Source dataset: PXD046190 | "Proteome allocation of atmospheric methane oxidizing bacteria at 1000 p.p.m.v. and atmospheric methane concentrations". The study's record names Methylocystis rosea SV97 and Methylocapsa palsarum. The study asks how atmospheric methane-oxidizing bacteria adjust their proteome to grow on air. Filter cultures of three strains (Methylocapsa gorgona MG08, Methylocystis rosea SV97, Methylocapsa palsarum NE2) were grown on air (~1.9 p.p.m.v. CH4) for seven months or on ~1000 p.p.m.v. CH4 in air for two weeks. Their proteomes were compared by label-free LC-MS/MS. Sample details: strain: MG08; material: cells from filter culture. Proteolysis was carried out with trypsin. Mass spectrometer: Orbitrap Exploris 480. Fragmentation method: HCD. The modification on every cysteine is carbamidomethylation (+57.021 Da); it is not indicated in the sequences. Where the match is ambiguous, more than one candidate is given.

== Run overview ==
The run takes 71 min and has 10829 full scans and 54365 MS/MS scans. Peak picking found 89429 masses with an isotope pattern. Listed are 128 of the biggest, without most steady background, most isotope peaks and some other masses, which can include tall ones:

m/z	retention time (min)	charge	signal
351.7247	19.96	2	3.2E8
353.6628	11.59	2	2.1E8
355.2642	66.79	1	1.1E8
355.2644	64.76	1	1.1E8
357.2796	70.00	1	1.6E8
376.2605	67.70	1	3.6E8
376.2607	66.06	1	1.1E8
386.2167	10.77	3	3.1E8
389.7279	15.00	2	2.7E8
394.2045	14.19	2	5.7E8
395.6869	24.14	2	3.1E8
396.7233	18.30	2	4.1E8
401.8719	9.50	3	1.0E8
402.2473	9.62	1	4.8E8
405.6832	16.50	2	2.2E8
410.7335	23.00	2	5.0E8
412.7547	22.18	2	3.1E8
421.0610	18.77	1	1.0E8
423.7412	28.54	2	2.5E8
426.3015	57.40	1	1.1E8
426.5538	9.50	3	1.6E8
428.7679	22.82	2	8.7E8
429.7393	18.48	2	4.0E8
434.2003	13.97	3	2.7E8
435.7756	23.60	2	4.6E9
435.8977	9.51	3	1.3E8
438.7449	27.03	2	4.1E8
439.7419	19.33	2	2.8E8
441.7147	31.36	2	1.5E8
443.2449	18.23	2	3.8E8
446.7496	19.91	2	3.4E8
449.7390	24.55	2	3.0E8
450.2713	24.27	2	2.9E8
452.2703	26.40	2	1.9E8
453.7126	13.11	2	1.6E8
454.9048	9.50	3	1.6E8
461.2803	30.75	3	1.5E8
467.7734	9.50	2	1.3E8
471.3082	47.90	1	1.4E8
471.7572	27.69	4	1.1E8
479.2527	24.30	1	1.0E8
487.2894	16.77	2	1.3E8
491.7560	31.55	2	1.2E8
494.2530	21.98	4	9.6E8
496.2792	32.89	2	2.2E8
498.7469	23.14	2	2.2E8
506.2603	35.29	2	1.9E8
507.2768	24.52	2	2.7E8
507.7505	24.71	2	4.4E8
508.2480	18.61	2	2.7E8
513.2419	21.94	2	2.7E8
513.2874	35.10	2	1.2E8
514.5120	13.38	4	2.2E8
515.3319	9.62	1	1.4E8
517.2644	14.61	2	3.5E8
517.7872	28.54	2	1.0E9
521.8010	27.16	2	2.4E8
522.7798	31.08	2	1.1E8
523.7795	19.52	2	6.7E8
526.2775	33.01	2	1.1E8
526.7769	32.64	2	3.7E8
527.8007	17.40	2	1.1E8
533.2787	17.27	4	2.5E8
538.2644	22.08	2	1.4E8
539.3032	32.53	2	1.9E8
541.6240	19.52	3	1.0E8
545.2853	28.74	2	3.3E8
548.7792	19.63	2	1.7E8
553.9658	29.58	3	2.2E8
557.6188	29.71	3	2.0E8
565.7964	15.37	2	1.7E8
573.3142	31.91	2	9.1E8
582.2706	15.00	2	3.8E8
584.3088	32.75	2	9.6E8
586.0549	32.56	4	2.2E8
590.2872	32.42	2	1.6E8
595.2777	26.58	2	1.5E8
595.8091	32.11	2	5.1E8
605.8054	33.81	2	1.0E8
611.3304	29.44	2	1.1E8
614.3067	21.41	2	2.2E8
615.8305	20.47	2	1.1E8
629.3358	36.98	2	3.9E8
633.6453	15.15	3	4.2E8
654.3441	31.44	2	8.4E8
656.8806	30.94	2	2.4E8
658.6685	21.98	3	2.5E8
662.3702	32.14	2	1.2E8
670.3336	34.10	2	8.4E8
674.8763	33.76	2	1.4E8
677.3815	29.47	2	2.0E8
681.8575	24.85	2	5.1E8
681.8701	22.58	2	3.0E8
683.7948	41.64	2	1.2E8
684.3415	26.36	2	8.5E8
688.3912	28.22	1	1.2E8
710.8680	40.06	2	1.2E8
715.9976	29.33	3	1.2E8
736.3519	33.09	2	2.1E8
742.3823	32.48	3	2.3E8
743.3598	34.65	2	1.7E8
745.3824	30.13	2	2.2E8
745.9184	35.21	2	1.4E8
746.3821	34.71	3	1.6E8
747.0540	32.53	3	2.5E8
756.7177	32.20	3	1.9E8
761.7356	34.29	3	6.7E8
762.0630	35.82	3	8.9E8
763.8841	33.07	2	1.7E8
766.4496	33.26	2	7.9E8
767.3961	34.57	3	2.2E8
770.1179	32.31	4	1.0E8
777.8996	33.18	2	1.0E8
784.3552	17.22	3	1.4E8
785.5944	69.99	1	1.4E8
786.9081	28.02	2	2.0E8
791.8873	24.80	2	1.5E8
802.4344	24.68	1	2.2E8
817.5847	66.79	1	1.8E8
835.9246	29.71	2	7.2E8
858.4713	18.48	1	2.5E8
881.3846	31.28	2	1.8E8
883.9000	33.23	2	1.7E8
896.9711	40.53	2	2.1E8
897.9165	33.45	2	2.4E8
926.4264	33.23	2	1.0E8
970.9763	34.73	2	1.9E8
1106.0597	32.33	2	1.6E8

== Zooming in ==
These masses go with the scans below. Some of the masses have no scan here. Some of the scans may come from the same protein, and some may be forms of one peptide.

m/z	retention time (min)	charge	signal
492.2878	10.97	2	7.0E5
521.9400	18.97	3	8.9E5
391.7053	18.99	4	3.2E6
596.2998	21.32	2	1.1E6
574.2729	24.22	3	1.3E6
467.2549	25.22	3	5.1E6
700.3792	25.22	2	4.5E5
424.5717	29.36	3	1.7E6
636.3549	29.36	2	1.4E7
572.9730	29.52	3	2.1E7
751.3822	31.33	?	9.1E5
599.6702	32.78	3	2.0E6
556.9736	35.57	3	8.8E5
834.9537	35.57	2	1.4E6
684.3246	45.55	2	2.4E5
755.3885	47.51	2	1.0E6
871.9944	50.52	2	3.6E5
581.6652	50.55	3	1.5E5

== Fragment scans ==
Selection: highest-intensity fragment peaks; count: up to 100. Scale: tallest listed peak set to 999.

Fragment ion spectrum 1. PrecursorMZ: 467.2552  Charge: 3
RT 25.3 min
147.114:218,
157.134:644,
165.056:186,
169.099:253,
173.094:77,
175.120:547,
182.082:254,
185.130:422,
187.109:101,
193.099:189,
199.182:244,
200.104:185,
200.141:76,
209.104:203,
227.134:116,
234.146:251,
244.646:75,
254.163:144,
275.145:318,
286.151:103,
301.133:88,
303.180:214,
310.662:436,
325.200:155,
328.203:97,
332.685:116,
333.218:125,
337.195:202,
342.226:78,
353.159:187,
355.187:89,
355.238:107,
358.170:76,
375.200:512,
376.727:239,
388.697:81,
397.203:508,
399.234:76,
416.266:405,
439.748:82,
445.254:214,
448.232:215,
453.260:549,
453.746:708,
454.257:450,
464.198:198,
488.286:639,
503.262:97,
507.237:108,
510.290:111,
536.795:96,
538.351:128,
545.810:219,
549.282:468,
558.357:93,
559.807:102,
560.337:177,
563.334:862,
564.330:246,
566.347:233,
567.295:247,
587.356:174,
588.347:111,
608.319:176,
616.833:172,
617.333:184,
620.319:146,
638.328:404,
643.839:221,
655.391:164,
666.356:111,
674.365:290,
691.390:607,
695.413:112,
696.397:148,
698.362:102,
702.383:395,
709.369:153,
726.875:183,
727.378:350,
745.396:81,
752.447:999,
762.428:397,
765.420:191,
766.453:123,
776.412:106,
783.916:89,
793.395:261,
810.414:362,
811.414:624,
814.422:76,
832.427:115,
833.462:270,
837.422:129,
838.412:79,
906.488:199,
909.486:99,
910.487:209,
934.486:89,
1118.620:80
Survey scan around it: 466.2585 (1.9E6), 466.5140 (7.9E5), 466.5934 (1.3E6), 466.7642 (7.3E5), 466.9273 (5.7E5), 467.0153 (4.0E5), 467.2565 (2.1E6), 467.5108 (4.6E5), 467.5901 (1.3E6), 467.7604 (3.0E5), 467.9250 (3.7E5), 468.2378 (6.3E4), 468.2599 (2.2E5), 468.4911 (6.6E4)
Best match: HAGSITAAQFLQR
Confidence in the match: very strong
From: Probable cytosol aminopeptidase (pepA, A0A1I3WEH1)
Annotation: {"y1": 175.120, "b2": 209.104, "b6-H2O++": 275.145, "y2-NH3": 286.151, "y2": 303.180, "b7-H2O++": 310.662, "b4": 353.159, "b8++": 355.187, "y3-NH3": 399.234, "y3": 416.266, "b5-H2O": 448.232, "b6-H2O": 549.282, "y4": 563.334, "b6": 567.295, "b7-H2O": 620.319, "b7": 638.328, "y5-NH3": 674.365, "y5": 691.390, "b8": 709.369, "y6-NH3": 745.396, "y6": 762.428, "y7": 833.462, "b9": 837.422}

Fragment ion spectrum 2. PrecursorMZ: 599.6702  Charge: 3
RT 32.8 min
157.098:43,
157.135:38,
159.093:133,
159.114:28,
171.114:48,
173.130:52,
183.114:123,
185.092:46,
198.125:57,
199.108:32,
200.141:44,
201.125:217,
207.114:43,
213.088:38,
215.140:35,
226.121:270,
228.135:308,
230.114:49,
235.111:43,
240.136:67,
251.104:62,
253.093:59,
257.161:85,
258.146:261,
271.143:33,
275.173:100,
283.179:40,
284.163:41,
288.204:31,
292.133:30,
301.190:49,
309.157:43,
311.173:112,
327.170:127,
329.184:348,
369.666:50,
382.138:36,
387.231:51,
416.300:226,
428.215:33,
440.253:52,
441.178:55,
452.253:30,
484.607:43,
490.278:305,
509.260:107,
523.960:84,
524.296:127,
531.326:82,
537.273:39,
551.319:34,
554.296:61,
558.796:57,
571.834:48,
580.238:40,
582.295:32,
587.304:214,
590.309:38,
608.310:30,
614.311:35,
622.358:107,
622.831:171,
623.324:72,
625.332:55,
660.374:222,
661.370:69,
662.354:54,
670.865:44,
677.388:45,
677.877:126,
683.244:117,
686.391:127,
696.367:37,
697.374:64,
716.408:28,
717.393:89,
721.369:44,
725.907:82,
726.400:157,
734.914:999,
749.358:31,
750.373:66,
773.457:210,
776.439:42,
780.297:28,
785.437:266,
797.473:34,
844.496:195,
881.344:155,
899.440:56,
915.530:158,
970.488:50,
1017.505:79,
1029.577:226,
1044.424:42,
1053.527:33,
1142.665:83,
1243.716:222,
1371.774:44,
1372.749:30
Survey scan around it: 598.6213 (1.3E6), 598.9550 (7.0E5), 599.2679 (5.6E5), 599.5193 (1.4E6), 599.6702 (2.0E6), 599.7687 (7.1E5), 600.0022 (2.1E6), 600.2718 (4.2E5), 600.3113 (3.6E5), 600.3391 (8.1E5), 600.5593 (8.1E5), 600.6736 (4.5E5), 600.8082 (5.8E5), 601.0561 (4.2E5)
Best match: AGVTPQTLNAAIEDLRK
Confidence in the match: very strong
From: Chaperone protein ClpB (clpB, A0ABX6ENM8, Methylocystis rosea)
Annotation: {"GV internal": 157.098, "TP-CO internal": 171.114, "VT-CO internal": 173.130, "VT-H2O internal": 183.114, "PQ-CO internal": 198.125, "TP internal": 199.108, "a3": 200.141, "VT internal": 201.125, "TL internal": 215.140, "PQ internal": 226.121, "b3": 228.135, "QT internal": 230.114, "GVT-H2O internal": 240.136, "y4-H2O++": 257.161, "GVT internal": 258.146, "a4": 301.190, "TPQ-H2O internal": 309.157, "b4-H2O": 311.173, "TPQ internal": 327.170, "b4": 329.184, "y6++": 387.231, "y3": 416.300, "TPQT internal": 428.215, "PQTL internal": 440.253, "y14+++": 523.960, "y14+++ isotope": 524.296, "y4": 531.326, "b6-NH3": 537.273, "b6": 554.296, "y10++": 571.834, "y11++": 622.358, "PQTLNA internal": 625.332, "y5": 660.374, "y12-H2O++": 677.388, "y12-NH3++": 677.877, "y12++": 686.391, "y13-H2O++": 725.907, "y13-NH3++": 726.400, "y13++": 734.914, "y6": 773.457, "y14-H2O++": 776.439, "y14++": 785.437, "y7": 844.496, "y8": 915.530, "y9": 1029.577, "y10": 1142.665, "y11": 1243.716, "y12": 1371.774}

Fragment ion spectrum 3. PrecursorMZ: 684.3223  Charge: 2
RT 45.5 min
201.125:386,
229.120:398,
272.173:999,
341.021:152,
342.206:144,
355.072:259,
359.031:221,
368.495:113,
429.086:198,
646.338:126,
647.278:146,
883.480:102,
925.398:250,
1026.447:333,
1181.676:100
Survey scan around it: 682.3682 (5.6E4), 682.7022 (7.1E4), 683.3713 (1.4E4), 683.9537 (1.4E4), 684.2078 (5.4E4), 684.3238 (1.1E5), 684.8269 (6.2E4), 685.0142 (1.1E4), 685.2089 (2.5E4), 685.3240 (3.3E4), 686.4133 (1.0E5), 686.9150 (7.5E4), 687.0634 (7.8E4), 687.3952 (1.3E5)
Best match: DLLTFMMEDPR
Confidence in the match: very strong
From: Phosphate-specific transport system accessory protein PhoU (SAMN05444581_10327, A0A1I3XCI1)
Annotation: {"a2": 201.125, "b2": 229.120, "y2": 272.173, "b3": 342.206, "y7": 925.398, "y8": 1026.447}

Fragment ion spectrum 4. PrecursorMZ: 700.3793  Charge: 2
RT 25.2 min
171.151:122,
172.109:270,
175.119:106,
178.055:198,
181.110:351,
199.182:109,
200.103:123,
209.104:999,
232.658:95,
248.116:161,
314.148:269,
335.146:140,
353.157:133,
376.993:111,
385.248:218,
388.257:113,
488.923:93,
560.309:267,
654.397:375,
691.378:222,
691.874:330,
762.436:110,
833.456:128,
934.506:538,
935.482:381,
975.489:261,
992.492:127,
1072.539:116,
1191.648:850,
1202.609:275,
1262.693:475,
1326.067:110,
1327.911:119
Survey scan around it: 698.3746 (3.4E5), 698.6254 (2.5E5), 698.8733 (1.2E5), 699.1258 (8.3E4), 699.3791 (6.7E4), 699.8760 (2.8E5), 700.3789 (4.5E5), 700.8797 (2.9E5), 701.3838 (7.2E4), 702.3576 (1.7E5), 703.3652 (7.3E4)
The same neutral mass as scan 1, in a different charge state and at about the same time. Recurring here: that scan's b2, b4, y1, y5, y6 and y7.
Best match: HAGSITAAQFLQR
Confidence in the match: very strong
From: Probable cytosol aminopeptidase (pepA, A0A1I3WEH1)
Annotation: {"AQ-CO internal": 172.109, "y1": 175.119, "a2": 181.110, "AQ internal": 200.103, "b2": 209.104, "b3-H2O": 248.116, "b4-H2O": 335.146, "b4": 353.157, "y5": 691.378, "precursor-NH3++": 691.874, "y6": 762.436, "y7": 833.456, "y8": 934.506, "y11": 1191.648, "y12": 1262.693}

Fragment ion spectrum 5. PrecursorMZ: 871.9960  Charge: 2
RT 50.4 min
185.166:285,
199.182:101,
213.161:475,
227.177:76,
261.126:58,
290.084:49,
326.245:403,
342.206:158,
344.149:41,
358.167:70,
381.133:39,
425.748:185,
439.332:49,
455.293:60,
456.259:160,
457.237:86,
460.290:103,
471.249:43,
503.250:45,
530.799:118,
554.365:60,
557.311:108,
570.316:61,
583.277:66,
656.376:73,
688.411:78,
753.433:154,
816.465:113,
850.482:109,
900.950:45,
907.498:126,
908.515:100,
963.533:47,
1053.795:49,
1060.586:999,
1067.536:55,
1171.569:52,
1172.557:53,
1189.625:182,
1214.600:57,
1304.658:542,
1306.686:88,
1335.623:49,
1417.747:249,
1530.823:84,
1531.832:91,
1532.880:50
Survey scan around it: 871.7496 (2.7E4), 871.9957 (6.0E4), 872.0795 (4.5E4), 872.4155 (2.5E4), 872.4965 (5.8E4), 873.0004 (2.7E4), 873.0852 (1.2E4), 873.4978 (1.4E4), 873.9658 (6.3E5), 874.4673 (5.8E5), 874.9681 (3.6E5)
Best match: VLLLDEPFGALDALTR
Confidence in the match: very strong
From: Nitrate/nitrite transport system ATP-binding protein (SAMN05444581_11811, A0A1I4C2S3)
Annotation: {"a2": 185.166, "LL-CO internal": 199.182, "b2": 213.161, "LL internal": 227.177, "b3": 326.245, "LLD internal": 342.206, "b4": 439.332, "LLLD internal": 455.293, "y4": 460.290, "LLDE internal": 471.249, "y10++": 530.799, "b5": 554.365, "y5-H2O": 557.311, "y6": 688.411, "y8": 816.465, "y9": 963.533, "y10": 1060.586, "y11": 1189.625, "y12": 1304.658, "y13": 1417.747, "y14": 1530.823, "y14 isotope": 1531.832}

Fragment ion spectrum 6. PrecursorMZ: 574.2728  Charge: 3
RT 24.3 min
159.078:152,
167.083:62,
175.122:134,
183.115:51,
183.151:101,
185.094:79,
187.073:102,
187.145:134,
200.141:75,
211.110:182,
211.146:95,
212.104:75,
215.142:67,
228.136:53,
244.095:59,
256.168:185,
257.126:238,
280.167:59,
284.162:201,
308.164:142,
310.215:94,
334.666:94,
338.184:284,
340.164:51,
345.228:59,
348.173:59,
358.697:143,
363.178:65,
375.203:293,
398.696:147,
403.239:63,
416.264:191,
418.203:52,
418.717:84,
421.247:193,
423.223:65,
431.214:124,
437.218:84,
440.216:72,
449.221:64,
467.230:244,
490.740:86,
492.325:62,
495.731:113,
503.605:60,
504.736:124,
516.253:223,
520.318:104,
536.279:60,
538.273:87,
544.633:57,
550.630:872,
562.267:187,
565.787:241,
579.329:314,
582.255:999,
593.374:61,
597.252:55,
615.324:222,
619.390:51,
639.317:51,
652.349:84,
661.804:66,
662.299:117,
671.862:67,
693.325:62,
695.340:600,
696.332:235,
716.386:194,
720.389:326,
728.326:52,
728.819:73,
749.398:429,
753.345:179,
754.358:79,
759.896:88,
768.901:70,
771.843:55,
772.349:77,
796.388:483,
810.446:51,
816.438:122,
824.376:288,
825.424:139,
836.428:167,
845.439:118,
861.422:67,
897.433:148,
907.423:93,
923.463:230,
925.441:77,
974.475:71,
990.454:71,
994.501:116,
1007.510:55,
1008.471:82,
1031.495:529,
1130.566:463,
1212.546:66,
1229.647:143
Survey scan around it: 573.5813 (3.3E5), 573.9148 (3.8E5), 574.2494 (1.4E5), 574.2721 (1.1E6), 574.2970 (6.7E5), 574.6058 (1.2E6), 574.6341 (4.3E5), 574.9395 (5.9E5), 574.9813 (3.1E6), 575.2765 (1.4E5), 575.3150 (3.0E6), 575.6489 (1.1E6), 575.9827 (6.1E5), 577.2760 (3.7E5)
Best match: GELHCVGATTLN(+0.98)EYR
Confidence in the match: very strong
From: Chaperone protein ClpB (clpB, A0ABX6ENM8, Methylocystis rosea)
Annotation: {"a2": 159.078, "y1": 175.122, "b2": 187.073, "VGA internal": 228.136, "y2": 338.184, "y5++": 348.173, "y6++": 398.696, "TTLN(+0.98) internal": 431.214, "b4": 437.218, "y7-H2O++": 440.216, "y7++": 449.221, "y3": 467.230, "b10-H2O++": 504.736, "y4": 582.255, "b5": 597.252, "y5": 695.340, "b7": 753.345, "y6": 796.388, "b8": 824.376, "y7": 897.433, "b9-H2O": 907.423, "b9": 925.441, "b10-H2O": 1008.471}

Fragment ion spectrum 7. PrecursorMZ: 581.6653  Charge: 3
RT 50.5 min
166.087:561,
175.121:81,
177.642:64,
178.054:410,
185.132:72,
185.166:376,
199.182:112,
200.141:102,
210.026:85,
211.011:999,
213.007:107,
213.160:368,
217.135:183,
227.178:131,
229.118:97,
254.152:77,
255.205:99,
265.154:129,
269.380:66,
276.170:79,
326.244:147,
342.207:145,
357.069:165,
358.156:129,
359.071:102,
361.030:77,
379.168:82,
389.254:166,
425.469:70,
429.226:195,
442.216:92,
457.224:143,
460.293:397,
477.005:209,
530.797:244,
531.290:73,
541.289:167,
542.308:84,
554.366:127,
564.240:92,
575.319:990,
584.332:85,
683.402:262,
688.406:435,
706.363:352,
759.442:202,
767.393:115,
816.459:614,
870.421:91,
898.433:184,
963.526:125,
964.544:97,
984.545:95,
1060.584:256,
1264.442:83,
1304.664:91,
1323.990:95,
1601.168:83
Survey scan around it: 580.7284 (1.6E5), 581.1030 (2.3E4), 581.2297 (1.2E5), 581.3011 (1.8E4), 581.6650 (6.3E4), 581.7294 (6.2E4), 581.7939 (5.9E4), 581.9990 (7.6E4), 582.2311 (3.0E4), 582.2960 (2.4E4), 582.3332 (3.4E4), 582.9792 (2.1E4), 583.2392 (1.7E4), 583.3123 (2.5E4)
Same neutral mass as scan 5, in a different charge state and at about the same time. Shared peaks include scan 5's b5, y4, y6, y8, y9, y10, y10++ and y12.
Best match: VLLLDEPFGALDALTR
Confidence in the match: very strong
From: Nitrate/nitrite transport system ATP-binding protein (SAMN05444581_11811, A0A1I4C2S3)
Annotation: {"y1": 175.121, "AL internal": 185.132, "a2": 185.166, "LL-CO internal": 199.182, "b2": 213.160, "LL internal": 227.178, "LD internal": 229.118, "y2": 276.170, "b3": 326.244, "LLD internal": 342.207, "y3": 389.254, "y4": 460.293, "y10++": 530.797, "b5": 554.366, "y5": 575.319, "b6": 683.402, "y6": 688.406, "y7": 759.442, "y8": 816.459, "y9": 963.526, "b9": 984.545, "y10": 1060.584, "y12": 1304.664}

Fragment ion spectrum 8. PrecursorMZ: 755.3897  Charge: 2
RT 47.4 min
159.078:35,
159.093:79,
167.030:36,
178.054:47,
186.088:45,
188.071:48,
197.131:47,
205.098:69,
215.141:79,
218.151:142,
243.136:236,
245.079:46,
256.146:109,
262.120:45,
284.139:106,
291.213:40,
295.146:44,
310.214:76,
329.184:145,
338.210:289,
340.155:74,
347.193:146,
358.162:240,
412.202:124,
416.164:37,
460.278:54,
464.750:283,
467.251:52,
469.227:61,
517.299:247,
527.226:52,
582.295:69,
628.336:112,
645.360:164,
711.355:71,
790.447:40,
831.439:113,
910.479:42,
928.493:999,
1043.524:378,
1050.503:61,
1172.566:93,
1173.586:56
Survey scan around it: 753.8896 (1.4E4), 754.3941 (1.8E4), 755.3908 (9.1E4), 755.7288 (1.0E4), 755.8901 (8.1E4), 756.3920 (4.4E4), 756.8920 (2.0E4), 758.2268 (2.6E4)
Best match: (-17.03)-QLLEDPWQGIEAK
Confidence in the match: very strong
From: 30S ribosomal protein S1 (SAMN05444581_10513, A0A1I3Y6V7)
Annotation: {"imm(W)": 159.093, "QG internal": 186.088, "a2": 197.131, "LE-CO internal": 215.141, "y2": 218.151, "LE internal": 243.136, "ED internal": 245.079, "PW-CO internal": 256.146, "PW internal": 284.139, "a3": 310.214, "y3-H2O": 329.184, "b3": 338.210, "y3": 347.193, "LED internal": 358.162, "PWQ internal": 412.202, "y4": 460.278, "y8++": 464.750, "b4": 467.251, "y5": 517.299, "DPWQ internal": 527.226, "y6-NH3": 628.336, "y6": 645.360, "y7": 831.439, "y8-H2O": 910.479, "y8": 928.493, "y9": 1043.524, "b9": 1050.503, "y10": 1172.566}

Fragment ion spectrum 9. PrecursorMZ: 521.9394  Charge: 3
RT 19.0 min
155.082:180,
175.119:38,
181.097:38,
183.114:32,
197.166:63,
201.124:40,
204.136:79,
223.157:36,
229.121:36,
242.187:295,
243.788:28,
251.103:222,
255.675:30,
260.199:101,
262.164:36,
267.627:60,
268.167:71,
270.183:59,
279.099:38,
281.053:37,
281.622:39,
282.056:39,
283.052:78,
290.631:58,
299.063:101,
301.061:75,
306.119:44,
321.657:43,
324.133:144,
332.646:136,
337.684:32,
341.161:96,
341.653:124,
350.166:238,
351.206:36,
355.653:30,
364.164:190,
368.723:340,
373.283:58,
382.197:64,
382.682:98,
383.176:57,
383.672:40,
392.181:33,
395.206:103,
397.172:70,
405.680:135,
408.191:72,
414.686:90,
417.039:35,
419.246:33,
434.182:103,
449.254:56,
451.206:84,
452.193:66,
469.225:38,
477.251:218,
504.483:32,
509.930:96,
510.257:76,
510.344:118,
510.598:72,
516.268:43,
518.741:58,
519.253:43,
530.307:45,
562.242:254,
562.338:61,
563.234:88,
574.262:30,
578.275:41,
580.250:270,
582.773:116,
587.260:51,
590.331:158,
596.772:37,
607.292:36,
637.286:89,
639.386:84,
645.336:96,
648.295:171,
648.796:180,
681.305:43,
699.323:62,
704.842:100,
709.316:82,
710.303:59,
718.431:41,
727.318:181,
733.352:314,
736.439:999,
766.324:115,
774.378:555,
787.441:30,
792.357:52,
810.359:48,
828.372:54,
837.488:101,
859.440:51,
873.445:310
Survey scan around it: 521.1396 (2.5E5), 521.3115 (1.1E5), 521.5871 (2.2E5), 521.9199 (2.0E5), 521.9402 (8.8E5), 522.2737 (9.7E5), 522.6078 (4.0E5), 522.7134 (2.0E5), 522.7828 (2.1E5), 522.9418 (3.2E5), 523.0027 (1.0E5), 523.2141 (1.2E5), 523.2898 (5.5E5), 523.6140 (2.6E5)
Best match: EGHQQFTPEHILK
Confidence in the match: very strong
From: Chaperone protein ClpB (clpB, A0ABX6ENM8, Methylocystis rosea)
Annotation: {"y2-H2O": 242.187, "y4++": 255.675, "y2": 260.199, "b5-H2O++": 281.622, "b5++": 290.631, "b3-H2O": 306.119, "b3": 324.133, "b6-NH3++": 355.653, "b6++": 364.164, "y6++": 368.723, "y3": 373.283, "b7-H2O++": 405.680, "b7++": 414.686, "y7++": 419.246, "b4-H2O": 434.182, "GHQQ internal": 451.206, "b4": 452.193, "PEHI internal": 477.251, "y4": 510.344, "precursor-NH3+++": 516.268, "b5-H2O": 562.242, "b5": 580.250, "b10-H2O++": 587.260, "PEHIL internal": 590.331, "y5": 639.386, "a6": 699.323, "b6-H2O": 709.316, "y6-H2O": 718.431, "b6": 727.318, "y6": 736.439, "b7-H2O": 810.359, "b7": 828.372, "y7": 837.488}

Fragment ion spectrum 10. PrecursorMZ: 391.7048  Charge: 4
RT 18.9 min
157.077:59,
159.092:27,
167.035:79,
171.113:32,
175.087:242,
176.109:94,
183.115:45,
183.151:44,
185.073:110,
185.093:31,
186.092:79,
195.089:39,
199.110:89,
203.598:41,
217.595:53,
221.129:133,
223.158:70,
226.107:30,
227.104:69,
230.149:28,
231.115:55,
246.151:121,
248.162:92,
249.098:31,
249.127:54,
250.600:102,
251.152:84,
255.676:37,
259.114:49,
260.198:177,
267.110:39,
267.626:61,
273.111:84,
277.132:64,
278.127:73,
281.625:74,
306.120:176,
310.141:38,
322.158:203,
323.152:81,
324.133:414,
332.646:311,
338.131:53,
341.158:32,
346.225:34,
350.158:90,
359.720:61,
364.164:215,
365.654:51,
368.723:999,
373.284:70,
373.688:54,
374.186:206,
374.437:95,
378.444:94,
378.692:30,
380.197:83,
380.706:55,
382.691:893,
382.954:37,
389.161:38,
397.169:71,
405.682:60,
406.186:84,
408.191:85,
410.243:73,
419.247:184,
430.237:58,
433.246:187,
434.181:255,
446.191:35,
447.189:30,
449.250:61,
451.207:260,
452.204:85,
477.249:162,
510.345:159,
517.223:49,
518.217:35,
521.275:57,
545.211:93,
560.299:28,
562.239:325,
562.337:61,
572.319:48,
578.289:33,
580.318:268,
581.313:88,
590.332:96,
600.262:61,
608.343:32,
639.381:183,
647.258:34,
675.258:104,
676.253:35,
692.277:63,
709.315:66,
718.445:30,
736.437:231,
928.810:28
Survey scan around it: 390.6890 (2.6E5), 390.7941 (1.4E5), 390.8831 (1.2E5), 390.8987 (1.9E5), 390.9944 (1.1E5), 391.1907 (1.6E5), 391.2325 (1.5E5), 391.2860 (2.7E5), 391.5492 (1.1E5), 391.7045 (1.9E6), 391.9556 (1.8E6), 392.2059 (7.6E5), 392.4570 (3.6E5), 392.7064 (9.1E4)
Same neutral mass as scan 9, in a different charge state and at about the same time. Shared peaks include scan 9's y2, y3, y4, y4++, y5, y6, y6++ and y7++.
Best match: EGHQQFTPEHILK
Confidence in the match: very strong
From: Chaperone protein ClpB (clpB, A0ABX6ENM8, Methylocystis rosea)
Annotation: {"b4-H2O++": 217.595, "y6+++": 246.151, "y4++": 255.676, "y2": 260.198, "b5-H2O++": 281.625, "b3-H2O": 306.120, "b3": 324.133, "y6-H2O++": 359.720, "b6++": 364.164, "y6++": 368.723, "y3": 373.284, "EHI internal": 380.197, "b7-H2O++": 405.682, "y7-H2O++": 410.243, "y7++": 419.247, "b4-H2O": 434.181, "GHQQ internal": 451.207, "PEHI internal": 477.249, "y4": 510.345, "b5-H2O": 562.239, "PEHIL internal": 590.332, "y5": 639.381, "b6-H2O": 709.315, "y6": 736.437}

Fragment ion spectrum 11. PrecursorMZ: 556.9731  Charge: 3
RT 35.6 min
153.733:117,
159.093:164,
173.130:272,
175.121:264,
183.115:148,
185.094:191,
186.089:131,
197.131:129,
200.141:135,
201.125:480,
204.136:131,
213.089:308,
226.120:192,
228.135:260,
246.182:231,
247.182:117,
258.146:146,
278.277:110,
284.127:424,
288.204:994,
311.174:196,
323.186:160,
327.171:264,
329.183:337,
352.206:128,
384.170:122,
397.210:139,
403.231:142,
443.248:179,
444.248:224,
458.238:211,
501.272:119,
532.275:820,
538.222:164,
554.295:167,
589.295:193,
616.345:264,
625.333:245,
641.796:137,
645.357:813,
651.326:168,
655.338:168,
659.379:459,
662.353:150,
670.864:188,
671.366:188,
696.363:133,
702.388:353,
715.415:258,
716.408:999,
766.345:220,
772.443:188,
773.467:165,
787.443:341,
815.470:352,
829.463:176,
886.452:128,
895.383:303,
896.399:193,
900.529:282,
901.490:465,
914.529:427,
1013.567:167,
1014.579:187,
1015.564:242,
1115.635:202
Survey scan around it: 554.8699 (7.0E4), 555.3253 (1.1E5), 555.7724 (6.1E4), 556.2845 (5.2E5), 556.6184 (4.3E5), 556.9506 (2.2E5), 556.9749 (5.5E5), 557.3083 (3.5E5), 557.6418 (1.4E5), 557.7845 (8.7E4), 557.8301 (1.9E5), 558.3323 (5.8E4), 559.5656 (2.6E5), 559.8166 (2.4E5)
Against scan 2, the neutral mass is about 128.09 Da lighter. Shared peaks include that scan's b3, b4 and b6. Shifted by that mass, divided by the ion's charge: scan 2's y3 to 288.204 (y2 here), y4 to 403.231 (y3 here), y5 to 532.275 (y4 here), y6 to 645.357 (y5 here), y6++ to 323.186 (y5++ here).
Best match: AGVTPQTLNAAIEDLR
Confidence in the match: very strong
From: Chaperone protein ClpB (clpB, A0ABX6ENM8, Methylocystis rosea)
Annotation: {"y1": 175.121, "a3": 200.141, "b3": 228.135, "GVT internal": 258.146, "y2": 288.204, "b4-H2O": 311.174, "y5++": 323.186, "b4": 329.183, "y3": 403.231, "y4": 532.275, "b6": 554.295, "PQTLNA internal": 625.333, "y5": 645.357, "b7": 655.338, "y12-NH3++": 662.353, "y12++": 670.864, "y12++ isotope": 671.366, "y7": 787.443, "y8": 901.490}

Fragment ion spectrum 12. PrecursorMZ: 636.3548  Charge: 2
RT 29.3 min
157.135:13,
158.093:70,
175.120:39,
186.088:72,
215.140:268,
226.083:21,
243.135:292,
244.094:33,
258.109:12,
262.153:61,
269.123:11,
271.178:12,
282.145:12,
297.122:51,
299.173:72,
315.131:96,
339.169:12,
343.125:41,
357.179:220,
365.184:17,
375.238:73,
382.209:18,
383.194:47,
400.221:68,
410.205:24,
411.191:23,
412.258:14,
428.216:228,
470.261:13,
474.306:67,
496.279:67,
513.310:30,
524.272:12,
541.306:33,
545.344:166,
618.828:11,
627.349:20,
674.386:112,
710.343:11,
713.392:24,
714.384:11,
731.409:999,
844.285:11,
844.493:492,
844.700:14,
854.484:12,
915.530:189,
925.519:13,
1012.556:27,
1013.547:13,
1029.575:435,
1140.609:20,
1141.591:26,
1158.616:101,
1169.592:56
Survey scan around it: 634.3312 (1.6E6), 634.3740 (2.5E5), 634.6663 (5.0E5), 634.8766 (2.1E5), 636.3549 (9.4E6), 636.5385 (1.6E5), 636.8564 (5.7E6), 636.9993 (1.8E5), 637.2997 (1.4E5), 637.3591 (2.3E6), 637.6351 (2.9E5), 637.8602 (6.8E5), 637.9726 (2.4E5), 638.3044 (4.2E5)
Best match: IENALGEAVISR
Confidence in the match: very strong
From: 30S ribosomal protein S1 (SAMN05444581_10513, A0A1I3Y6V7)
Annotation: {"y1-NH3": 158.093, "y1": 175.120, "NA internal": 186.088, "a2": 215.140, "EN-H2O internal": 226.083, "b2": 243.135, "EN internal": 244.094, "GEA internal": 258.109, "y2": 262.153, "ENA-H2O internal": 297.122, "NAL internal": 299.173, "ENA internal": 315.131, "b3-H2O": 339.169, "b3": 357.179, "y3": 375.238, "a4": 400.221, "b4-H2O": 410.205, "b4-NH3": 411.191, "b4": 428.216, "y4": 474.306, "a5": 513.310, "b5-NH3": 524.272, "b5": 541.306, "y5": 545.344, "precursor-H2O++": 627.349, "y6": 674.386, "b7-NH3": 710.343, "y7-H2O": 713.392, "y7-NH3": 714.384, "y7": 731.409, "y8": 844.493, "y9": 915.530, "y10-NH3": 1012.556, "y10": 1029.575, "y11-H2O": 1140.609, "y11-NH3": 1141.591, "y11": 1158.616}

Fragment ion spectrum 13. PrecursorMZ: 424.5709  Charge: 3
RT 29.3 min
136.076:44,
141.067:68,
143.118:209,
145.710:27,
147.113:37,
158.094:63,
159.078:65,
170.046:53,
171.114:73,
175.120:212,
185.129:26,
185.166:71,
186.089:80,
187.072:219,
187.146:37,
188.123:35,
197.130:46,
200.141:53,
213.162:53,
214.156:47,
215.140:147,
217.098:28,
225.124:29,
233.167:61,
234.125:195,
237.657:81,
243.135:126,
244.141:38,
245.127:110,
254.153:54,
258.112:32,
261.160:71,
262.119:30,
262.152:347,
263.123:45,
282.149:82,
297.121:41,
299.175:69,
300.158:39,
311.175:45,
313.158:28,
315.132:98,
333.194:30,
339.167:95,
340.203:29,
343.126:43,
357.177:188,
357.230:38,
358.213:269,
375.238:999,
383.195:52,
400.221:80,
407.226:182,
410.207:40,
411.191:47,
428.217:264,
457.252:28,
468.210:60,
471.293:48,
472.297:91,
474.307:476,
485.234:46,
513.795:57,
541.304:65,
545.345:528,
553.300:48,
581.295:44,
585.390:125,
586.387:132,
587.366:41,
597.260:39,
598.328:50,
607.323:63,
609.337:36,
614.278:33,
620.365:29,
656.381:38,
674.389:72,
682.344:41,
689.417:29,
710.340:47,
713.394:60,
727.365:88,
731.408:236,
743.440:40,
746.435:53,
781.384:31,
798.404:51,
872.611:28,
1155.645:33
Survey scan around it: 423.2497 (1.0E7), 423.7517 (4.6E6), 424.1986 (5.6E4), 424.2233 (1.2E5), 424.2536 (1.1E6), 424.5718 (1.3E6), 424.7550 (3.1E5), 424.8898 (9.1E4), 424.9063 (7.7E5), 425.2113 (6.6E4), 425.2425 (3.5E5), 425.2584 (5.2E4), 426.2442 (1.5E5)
The same neutral mass as scan 12, in a different charge state and at about the same time. Shared peaks include that scan's b5, y1, y2, y3, y4, y5, y6 and y7.
Best match: IENALGEAVISR
Confidence in the match: very strong
From: 30S ribosomal protein S1 (SAMN05444581_10513, A0A1I3Y6V7)
Annotation: {"LG-CO internal": 143.118, "y1-NH3": 158.094, "GE-CO internal": 159.078, "LG internal": 171.114, "y1": 175.120, "AL internal": 185.129, "VI-CO internal": 185.166, "NA internal": 186.089, "GE internal": 187.072, "y3++": 188.123, "VI internal": 213.162, "a2": 215.140, "b2-H2O": 225.124, "y4++": 237.657, "b2": 243.135, "y2-H2O": 244.141, "y2-NH3": 245.127, "GEA internal": 258.112, "y2": 262.152, "LGE-H2O internal": 282.149, "ENA-H2O internal": 297.121, "NAL internal": 299.175, "LGE internal": 300.158, "ENA internal": 315.132, "b3-H2O": 339.167, "b3": 357.177, "y3-H2O": 357.230, "y3-NH3": 358.213, "y3": 375.238, "a4": 400.221, "b4-H2O": 410.207, "b4-NH3": 411.191, "b4": 428.217, "y4": 474.307, "b5": 541.304, "y5": 545.345, "b6-NH3": 581.295, "b6": 598.328, "y6-H2O": 656.381, "y6": 674.389, "b7-NH3": 710.340, "y7-H2O": 713.394, "b7": 727.365, "y7": 731.408, "b8-NH3": 781.384, "b8": 798.404}

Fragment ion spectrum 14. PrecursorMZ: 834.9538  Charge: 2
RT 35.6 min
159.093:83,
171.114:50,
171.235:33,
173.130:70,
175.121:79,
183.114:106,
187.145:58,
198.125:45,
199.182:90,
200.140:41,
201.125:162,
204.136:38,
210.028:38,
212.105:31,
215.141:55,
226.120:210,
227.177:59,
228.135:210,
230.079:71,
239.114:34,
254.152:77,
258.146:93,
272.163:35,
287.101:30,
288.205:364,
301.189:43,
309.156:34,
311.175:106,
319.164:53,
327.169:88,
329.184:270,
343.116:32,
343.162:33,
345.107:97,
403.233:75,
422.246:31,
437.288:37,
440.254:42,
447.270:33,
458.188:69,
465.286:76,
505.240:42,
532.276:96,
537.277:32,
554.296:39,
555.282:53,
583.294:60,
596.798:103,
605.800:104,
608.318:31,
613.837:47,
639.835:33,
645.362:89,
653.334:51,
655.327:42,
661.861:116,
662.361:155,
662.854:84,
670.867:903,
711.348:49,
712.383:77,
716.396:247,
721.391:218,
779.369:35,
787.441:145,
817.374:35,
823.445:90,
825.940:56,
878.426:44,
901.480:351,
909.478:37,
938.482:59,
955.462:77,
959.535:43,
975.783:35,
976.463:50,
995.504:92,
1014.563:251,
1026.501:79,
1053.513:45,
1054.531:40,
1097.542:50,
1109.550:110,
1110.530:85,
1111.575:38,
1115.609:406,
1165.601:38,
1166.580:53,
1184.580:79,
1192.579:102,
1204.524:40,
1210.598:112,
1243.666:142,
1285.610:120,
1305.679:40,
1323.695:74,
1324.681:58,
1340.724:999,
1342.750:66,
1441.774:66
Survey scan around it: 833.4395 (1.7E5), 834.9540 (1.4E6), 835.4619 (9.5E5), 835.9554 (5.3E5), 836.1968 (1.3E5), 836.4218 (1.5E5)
The same neutral mass as scan 11, in a different charge state and at about the same time. The peaks in common include scan 11's y1, y2, y3, y4, y5, y7, y8 and y12++.
Best match: AGVTPQTLNAAIEDLR
Confidence in the match: very strong
From: Chaperone protein ClpB (clpB, A0ABX6ENM8, Methylocystis rosea)
Annotation: {"VT-CO internal": 173.130, "y1": 175.121, "VT-H2O internal": 183.114, "TL-CO internal": 187.145, "PQ-CO internal": 198.125, "a3": 200.140, "VT internal": 201.125, "TL internal": 215.141, "PQ internal": 226.120, "b3": 228.135, "GVT internal": 258.146, "y2": 288.205, "a4": 301.189, "TPQ-H2O internal": 309.156, "b4-H2O": 311.175, "TPQ internal": 327.169, "b4": 329.184, "y3": 403.233, "PQTL internal": 440.254, "y4": 532.276, "b6": 554.296, "y5": 645.362, "y12-H2O++": 661.861, "y12-H2O++ isotope": 662.361, "y12++": 670.867, "y13-H2O++": 712.383, "y6": 716.396, "y13++": 721.391, "y7": 787.441, "y8": 901.480, "y9": 1014.563, "y10": 1115.609, "y11": 1243.666, "y12-NH3": 1323.695, "y12": 1340.724, "y13": 1441.774}

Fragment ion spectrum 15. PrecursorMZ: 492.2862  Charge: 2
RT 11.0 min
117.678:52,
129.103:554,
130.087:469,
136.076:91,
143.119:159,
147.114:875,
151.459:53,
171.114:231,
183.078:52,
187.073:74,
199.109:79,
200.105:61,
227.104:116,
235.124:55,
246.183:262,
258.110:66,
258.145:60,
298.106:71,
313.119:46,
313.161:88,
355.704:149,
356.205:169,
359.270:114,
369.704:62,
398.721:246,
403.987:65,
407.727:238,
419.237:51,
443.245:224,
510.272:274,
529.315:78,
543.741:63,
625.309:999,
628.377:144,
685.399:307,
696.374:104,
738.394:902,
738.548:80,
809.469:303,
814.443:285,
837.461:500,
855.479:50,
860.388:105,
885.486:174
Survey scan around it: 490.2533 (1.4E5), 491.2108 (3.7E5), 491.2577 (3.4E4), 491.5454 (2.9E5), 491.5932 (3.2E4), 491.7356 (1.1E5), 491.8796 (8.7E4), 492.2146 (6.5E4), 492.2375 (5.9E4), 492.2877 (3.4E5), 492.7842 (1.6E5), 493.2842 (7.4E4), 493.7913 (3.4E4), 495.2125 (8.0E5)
Best match: AQRPGDIVK
Confidence in the match: very strong
From: Probable cytosol aminopeptidase (pepA, A0A1I3WEH1)
Annotation: {"y1-H2O": 129.103, "y1-NH3": 130.087, "y1": 147.114, "b2-NH3": 183.078, "b2": 200.105, "y2": 246.183, "b6++": 313.161, "b3": 356.205, "y3": 359.270, "b7++": 369.704, "b8++": 419.237, "b5": 510.272, "b6": 625.309, "y6": 628.377, "b7": 738.394, "a8": 809.469, "b8": 837.461}

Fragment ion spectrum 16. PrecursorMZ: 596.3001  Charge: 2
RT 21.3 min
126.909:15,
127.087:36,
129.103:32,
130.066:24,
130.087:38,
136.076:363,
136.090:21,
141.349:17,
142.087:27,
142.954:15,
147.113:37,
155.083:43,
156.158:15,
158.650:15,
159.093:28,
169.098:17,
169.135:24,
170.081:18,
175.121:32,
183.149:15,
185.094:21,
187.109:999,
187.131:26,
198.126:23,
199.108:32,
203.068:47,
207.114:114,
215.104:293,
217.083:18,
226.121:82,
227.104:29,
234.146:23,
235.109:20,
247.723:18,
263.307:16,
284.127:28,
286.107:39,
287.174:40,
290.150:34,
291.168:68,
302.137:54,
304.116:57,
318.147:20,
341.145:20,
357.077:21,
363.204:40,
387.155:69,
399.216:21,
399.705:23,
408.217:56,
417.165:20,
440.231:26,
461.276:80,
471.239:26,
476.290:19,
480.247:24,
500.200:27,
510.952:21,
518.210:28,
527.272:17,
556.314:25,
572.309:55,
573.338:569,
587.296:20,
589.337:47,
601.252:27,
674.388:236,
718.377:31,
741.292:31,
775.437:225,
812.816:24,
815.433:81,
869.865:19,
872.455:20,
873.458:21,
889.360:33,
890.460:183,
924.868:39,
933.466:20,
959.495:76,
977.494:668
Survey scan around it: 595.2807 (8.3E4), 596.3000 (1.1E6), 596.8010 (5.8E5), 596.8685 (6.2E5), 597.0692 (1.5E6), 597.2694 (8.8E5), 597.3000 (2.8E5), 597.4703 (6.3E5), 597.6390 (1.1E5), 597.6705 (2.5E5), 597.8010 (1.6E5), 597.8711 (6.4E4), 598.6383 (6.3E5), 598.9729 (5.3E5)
Best match: DVSDTTPITSR
Confidence in the match: very strong
From: Glutamate--cysteine ligase (F7D13_14720, A0ABX6EMQ3, Methylocystis rosea)
Annotation: {"y1": 175.121, "a2": 187.109, "TP internal": 199.108, "SD internal": 203.068, "b2": 215.104, "DT internal": 217.083, "b3-H2O": 284.127, "SDT-H2O internal": 286.107, "y5++": 287.174, "b3": 302.137, "SDT internal": 304.116, "y3": 363.204, "b4": 417.165, "y4": 476.290, "y9-H2O++": 480.247, "b5-H2O": 500.200, "b5": 518.210, "y5-NH3": 556.314, "y5": 573.338, "precursor-H2O++": 587.296, "b6-H2O": 601.252, "y6": 674.388, "y7": 775.437, "y8-H2O": 872.455, "y8-H2O isotope": 873.458, "y8": 890.460, "y9-H2O": 959.495, "y9": 977.494}

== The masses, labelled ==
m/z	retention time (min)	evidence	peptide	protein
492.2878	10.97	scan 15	AQRPGDIVK	pepA
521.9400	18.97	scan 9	EGHQQFTPEHILK	clpB
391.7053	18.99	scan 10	EGHQQFTPEHILK	clpB
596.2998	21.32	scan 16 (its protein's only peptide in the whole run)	DVSDTTPITSR	Glutamate--cysteine ligase (A0ABX6EMQ3) (rests on one peptide)
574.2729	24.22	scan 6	GELHCVGATTLN(+0.98)EYR	clpB
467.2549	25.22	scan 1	HAGSITAAQFLQR	pepA
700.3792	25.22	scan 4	HAGSITAAQFLQR	pepA
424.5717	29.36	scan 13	IENALGEAVISR	30S ribosomal protein S1 (A0A1I3Y6V7)
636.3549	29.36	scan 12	IENALGEAVISR	30S ribosomal protein S1 (A0A1I3Y6V7)
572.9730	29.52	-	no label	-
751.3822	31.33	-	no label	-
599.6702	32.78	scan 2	AGVTPQTLNAAIEDLRK	clpB
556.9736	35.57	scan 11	AGVTPQTLNAAIEDLR	clpB
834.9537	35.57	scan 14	AGVTPQTLNAAIEDLR	clpB
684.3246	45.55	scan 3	DLLTFMMEDPR	Phosphate-specific transport system accessory protein PhoU (A0A1I3XCI1)
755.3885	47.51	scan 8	(-17.03)-QLLEDPWQGIEAK	30S ribosomal protein S1 (A0A1I3Y6V7)
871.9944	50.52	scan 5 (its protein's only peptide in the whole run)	VLLLDEPFGALDALTR	Nitrate/nitrite transport system ATP-binding protein (A0A1I4C2S3) (rests on one peptide)
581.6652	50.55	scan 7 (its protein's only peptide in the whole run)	VLLLDEPFGALDALTR	Nitrate/nitrite transport system ATP-binding protein (A0A1I4C2S3) (rests on one peptide)

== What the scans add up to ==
- Scans 1, 4 and 15: 2 peptides of Probable cytosol aminopeptidase (pepA, A0A1I3WEH1). These scans cover residues 382-390 and 496-508 of its 555 residues.
- Scans 2, 6, 9, 10, 11 and 14: 4 peptides of Chaperone protein ClpB (clpB, A0ABX6ENM8, Methylocystis rosea). These scans cover residues 24-36, 131-147 and 308-322 of its 874 residues.
- Scans 8, 12 and 13: 2 peptides of 30S ribosomal protein S1 (SAMN05444581_10513, A0A1I3Y6V7). These scans cover residues 84-95 and 270-282 of its 592 residues.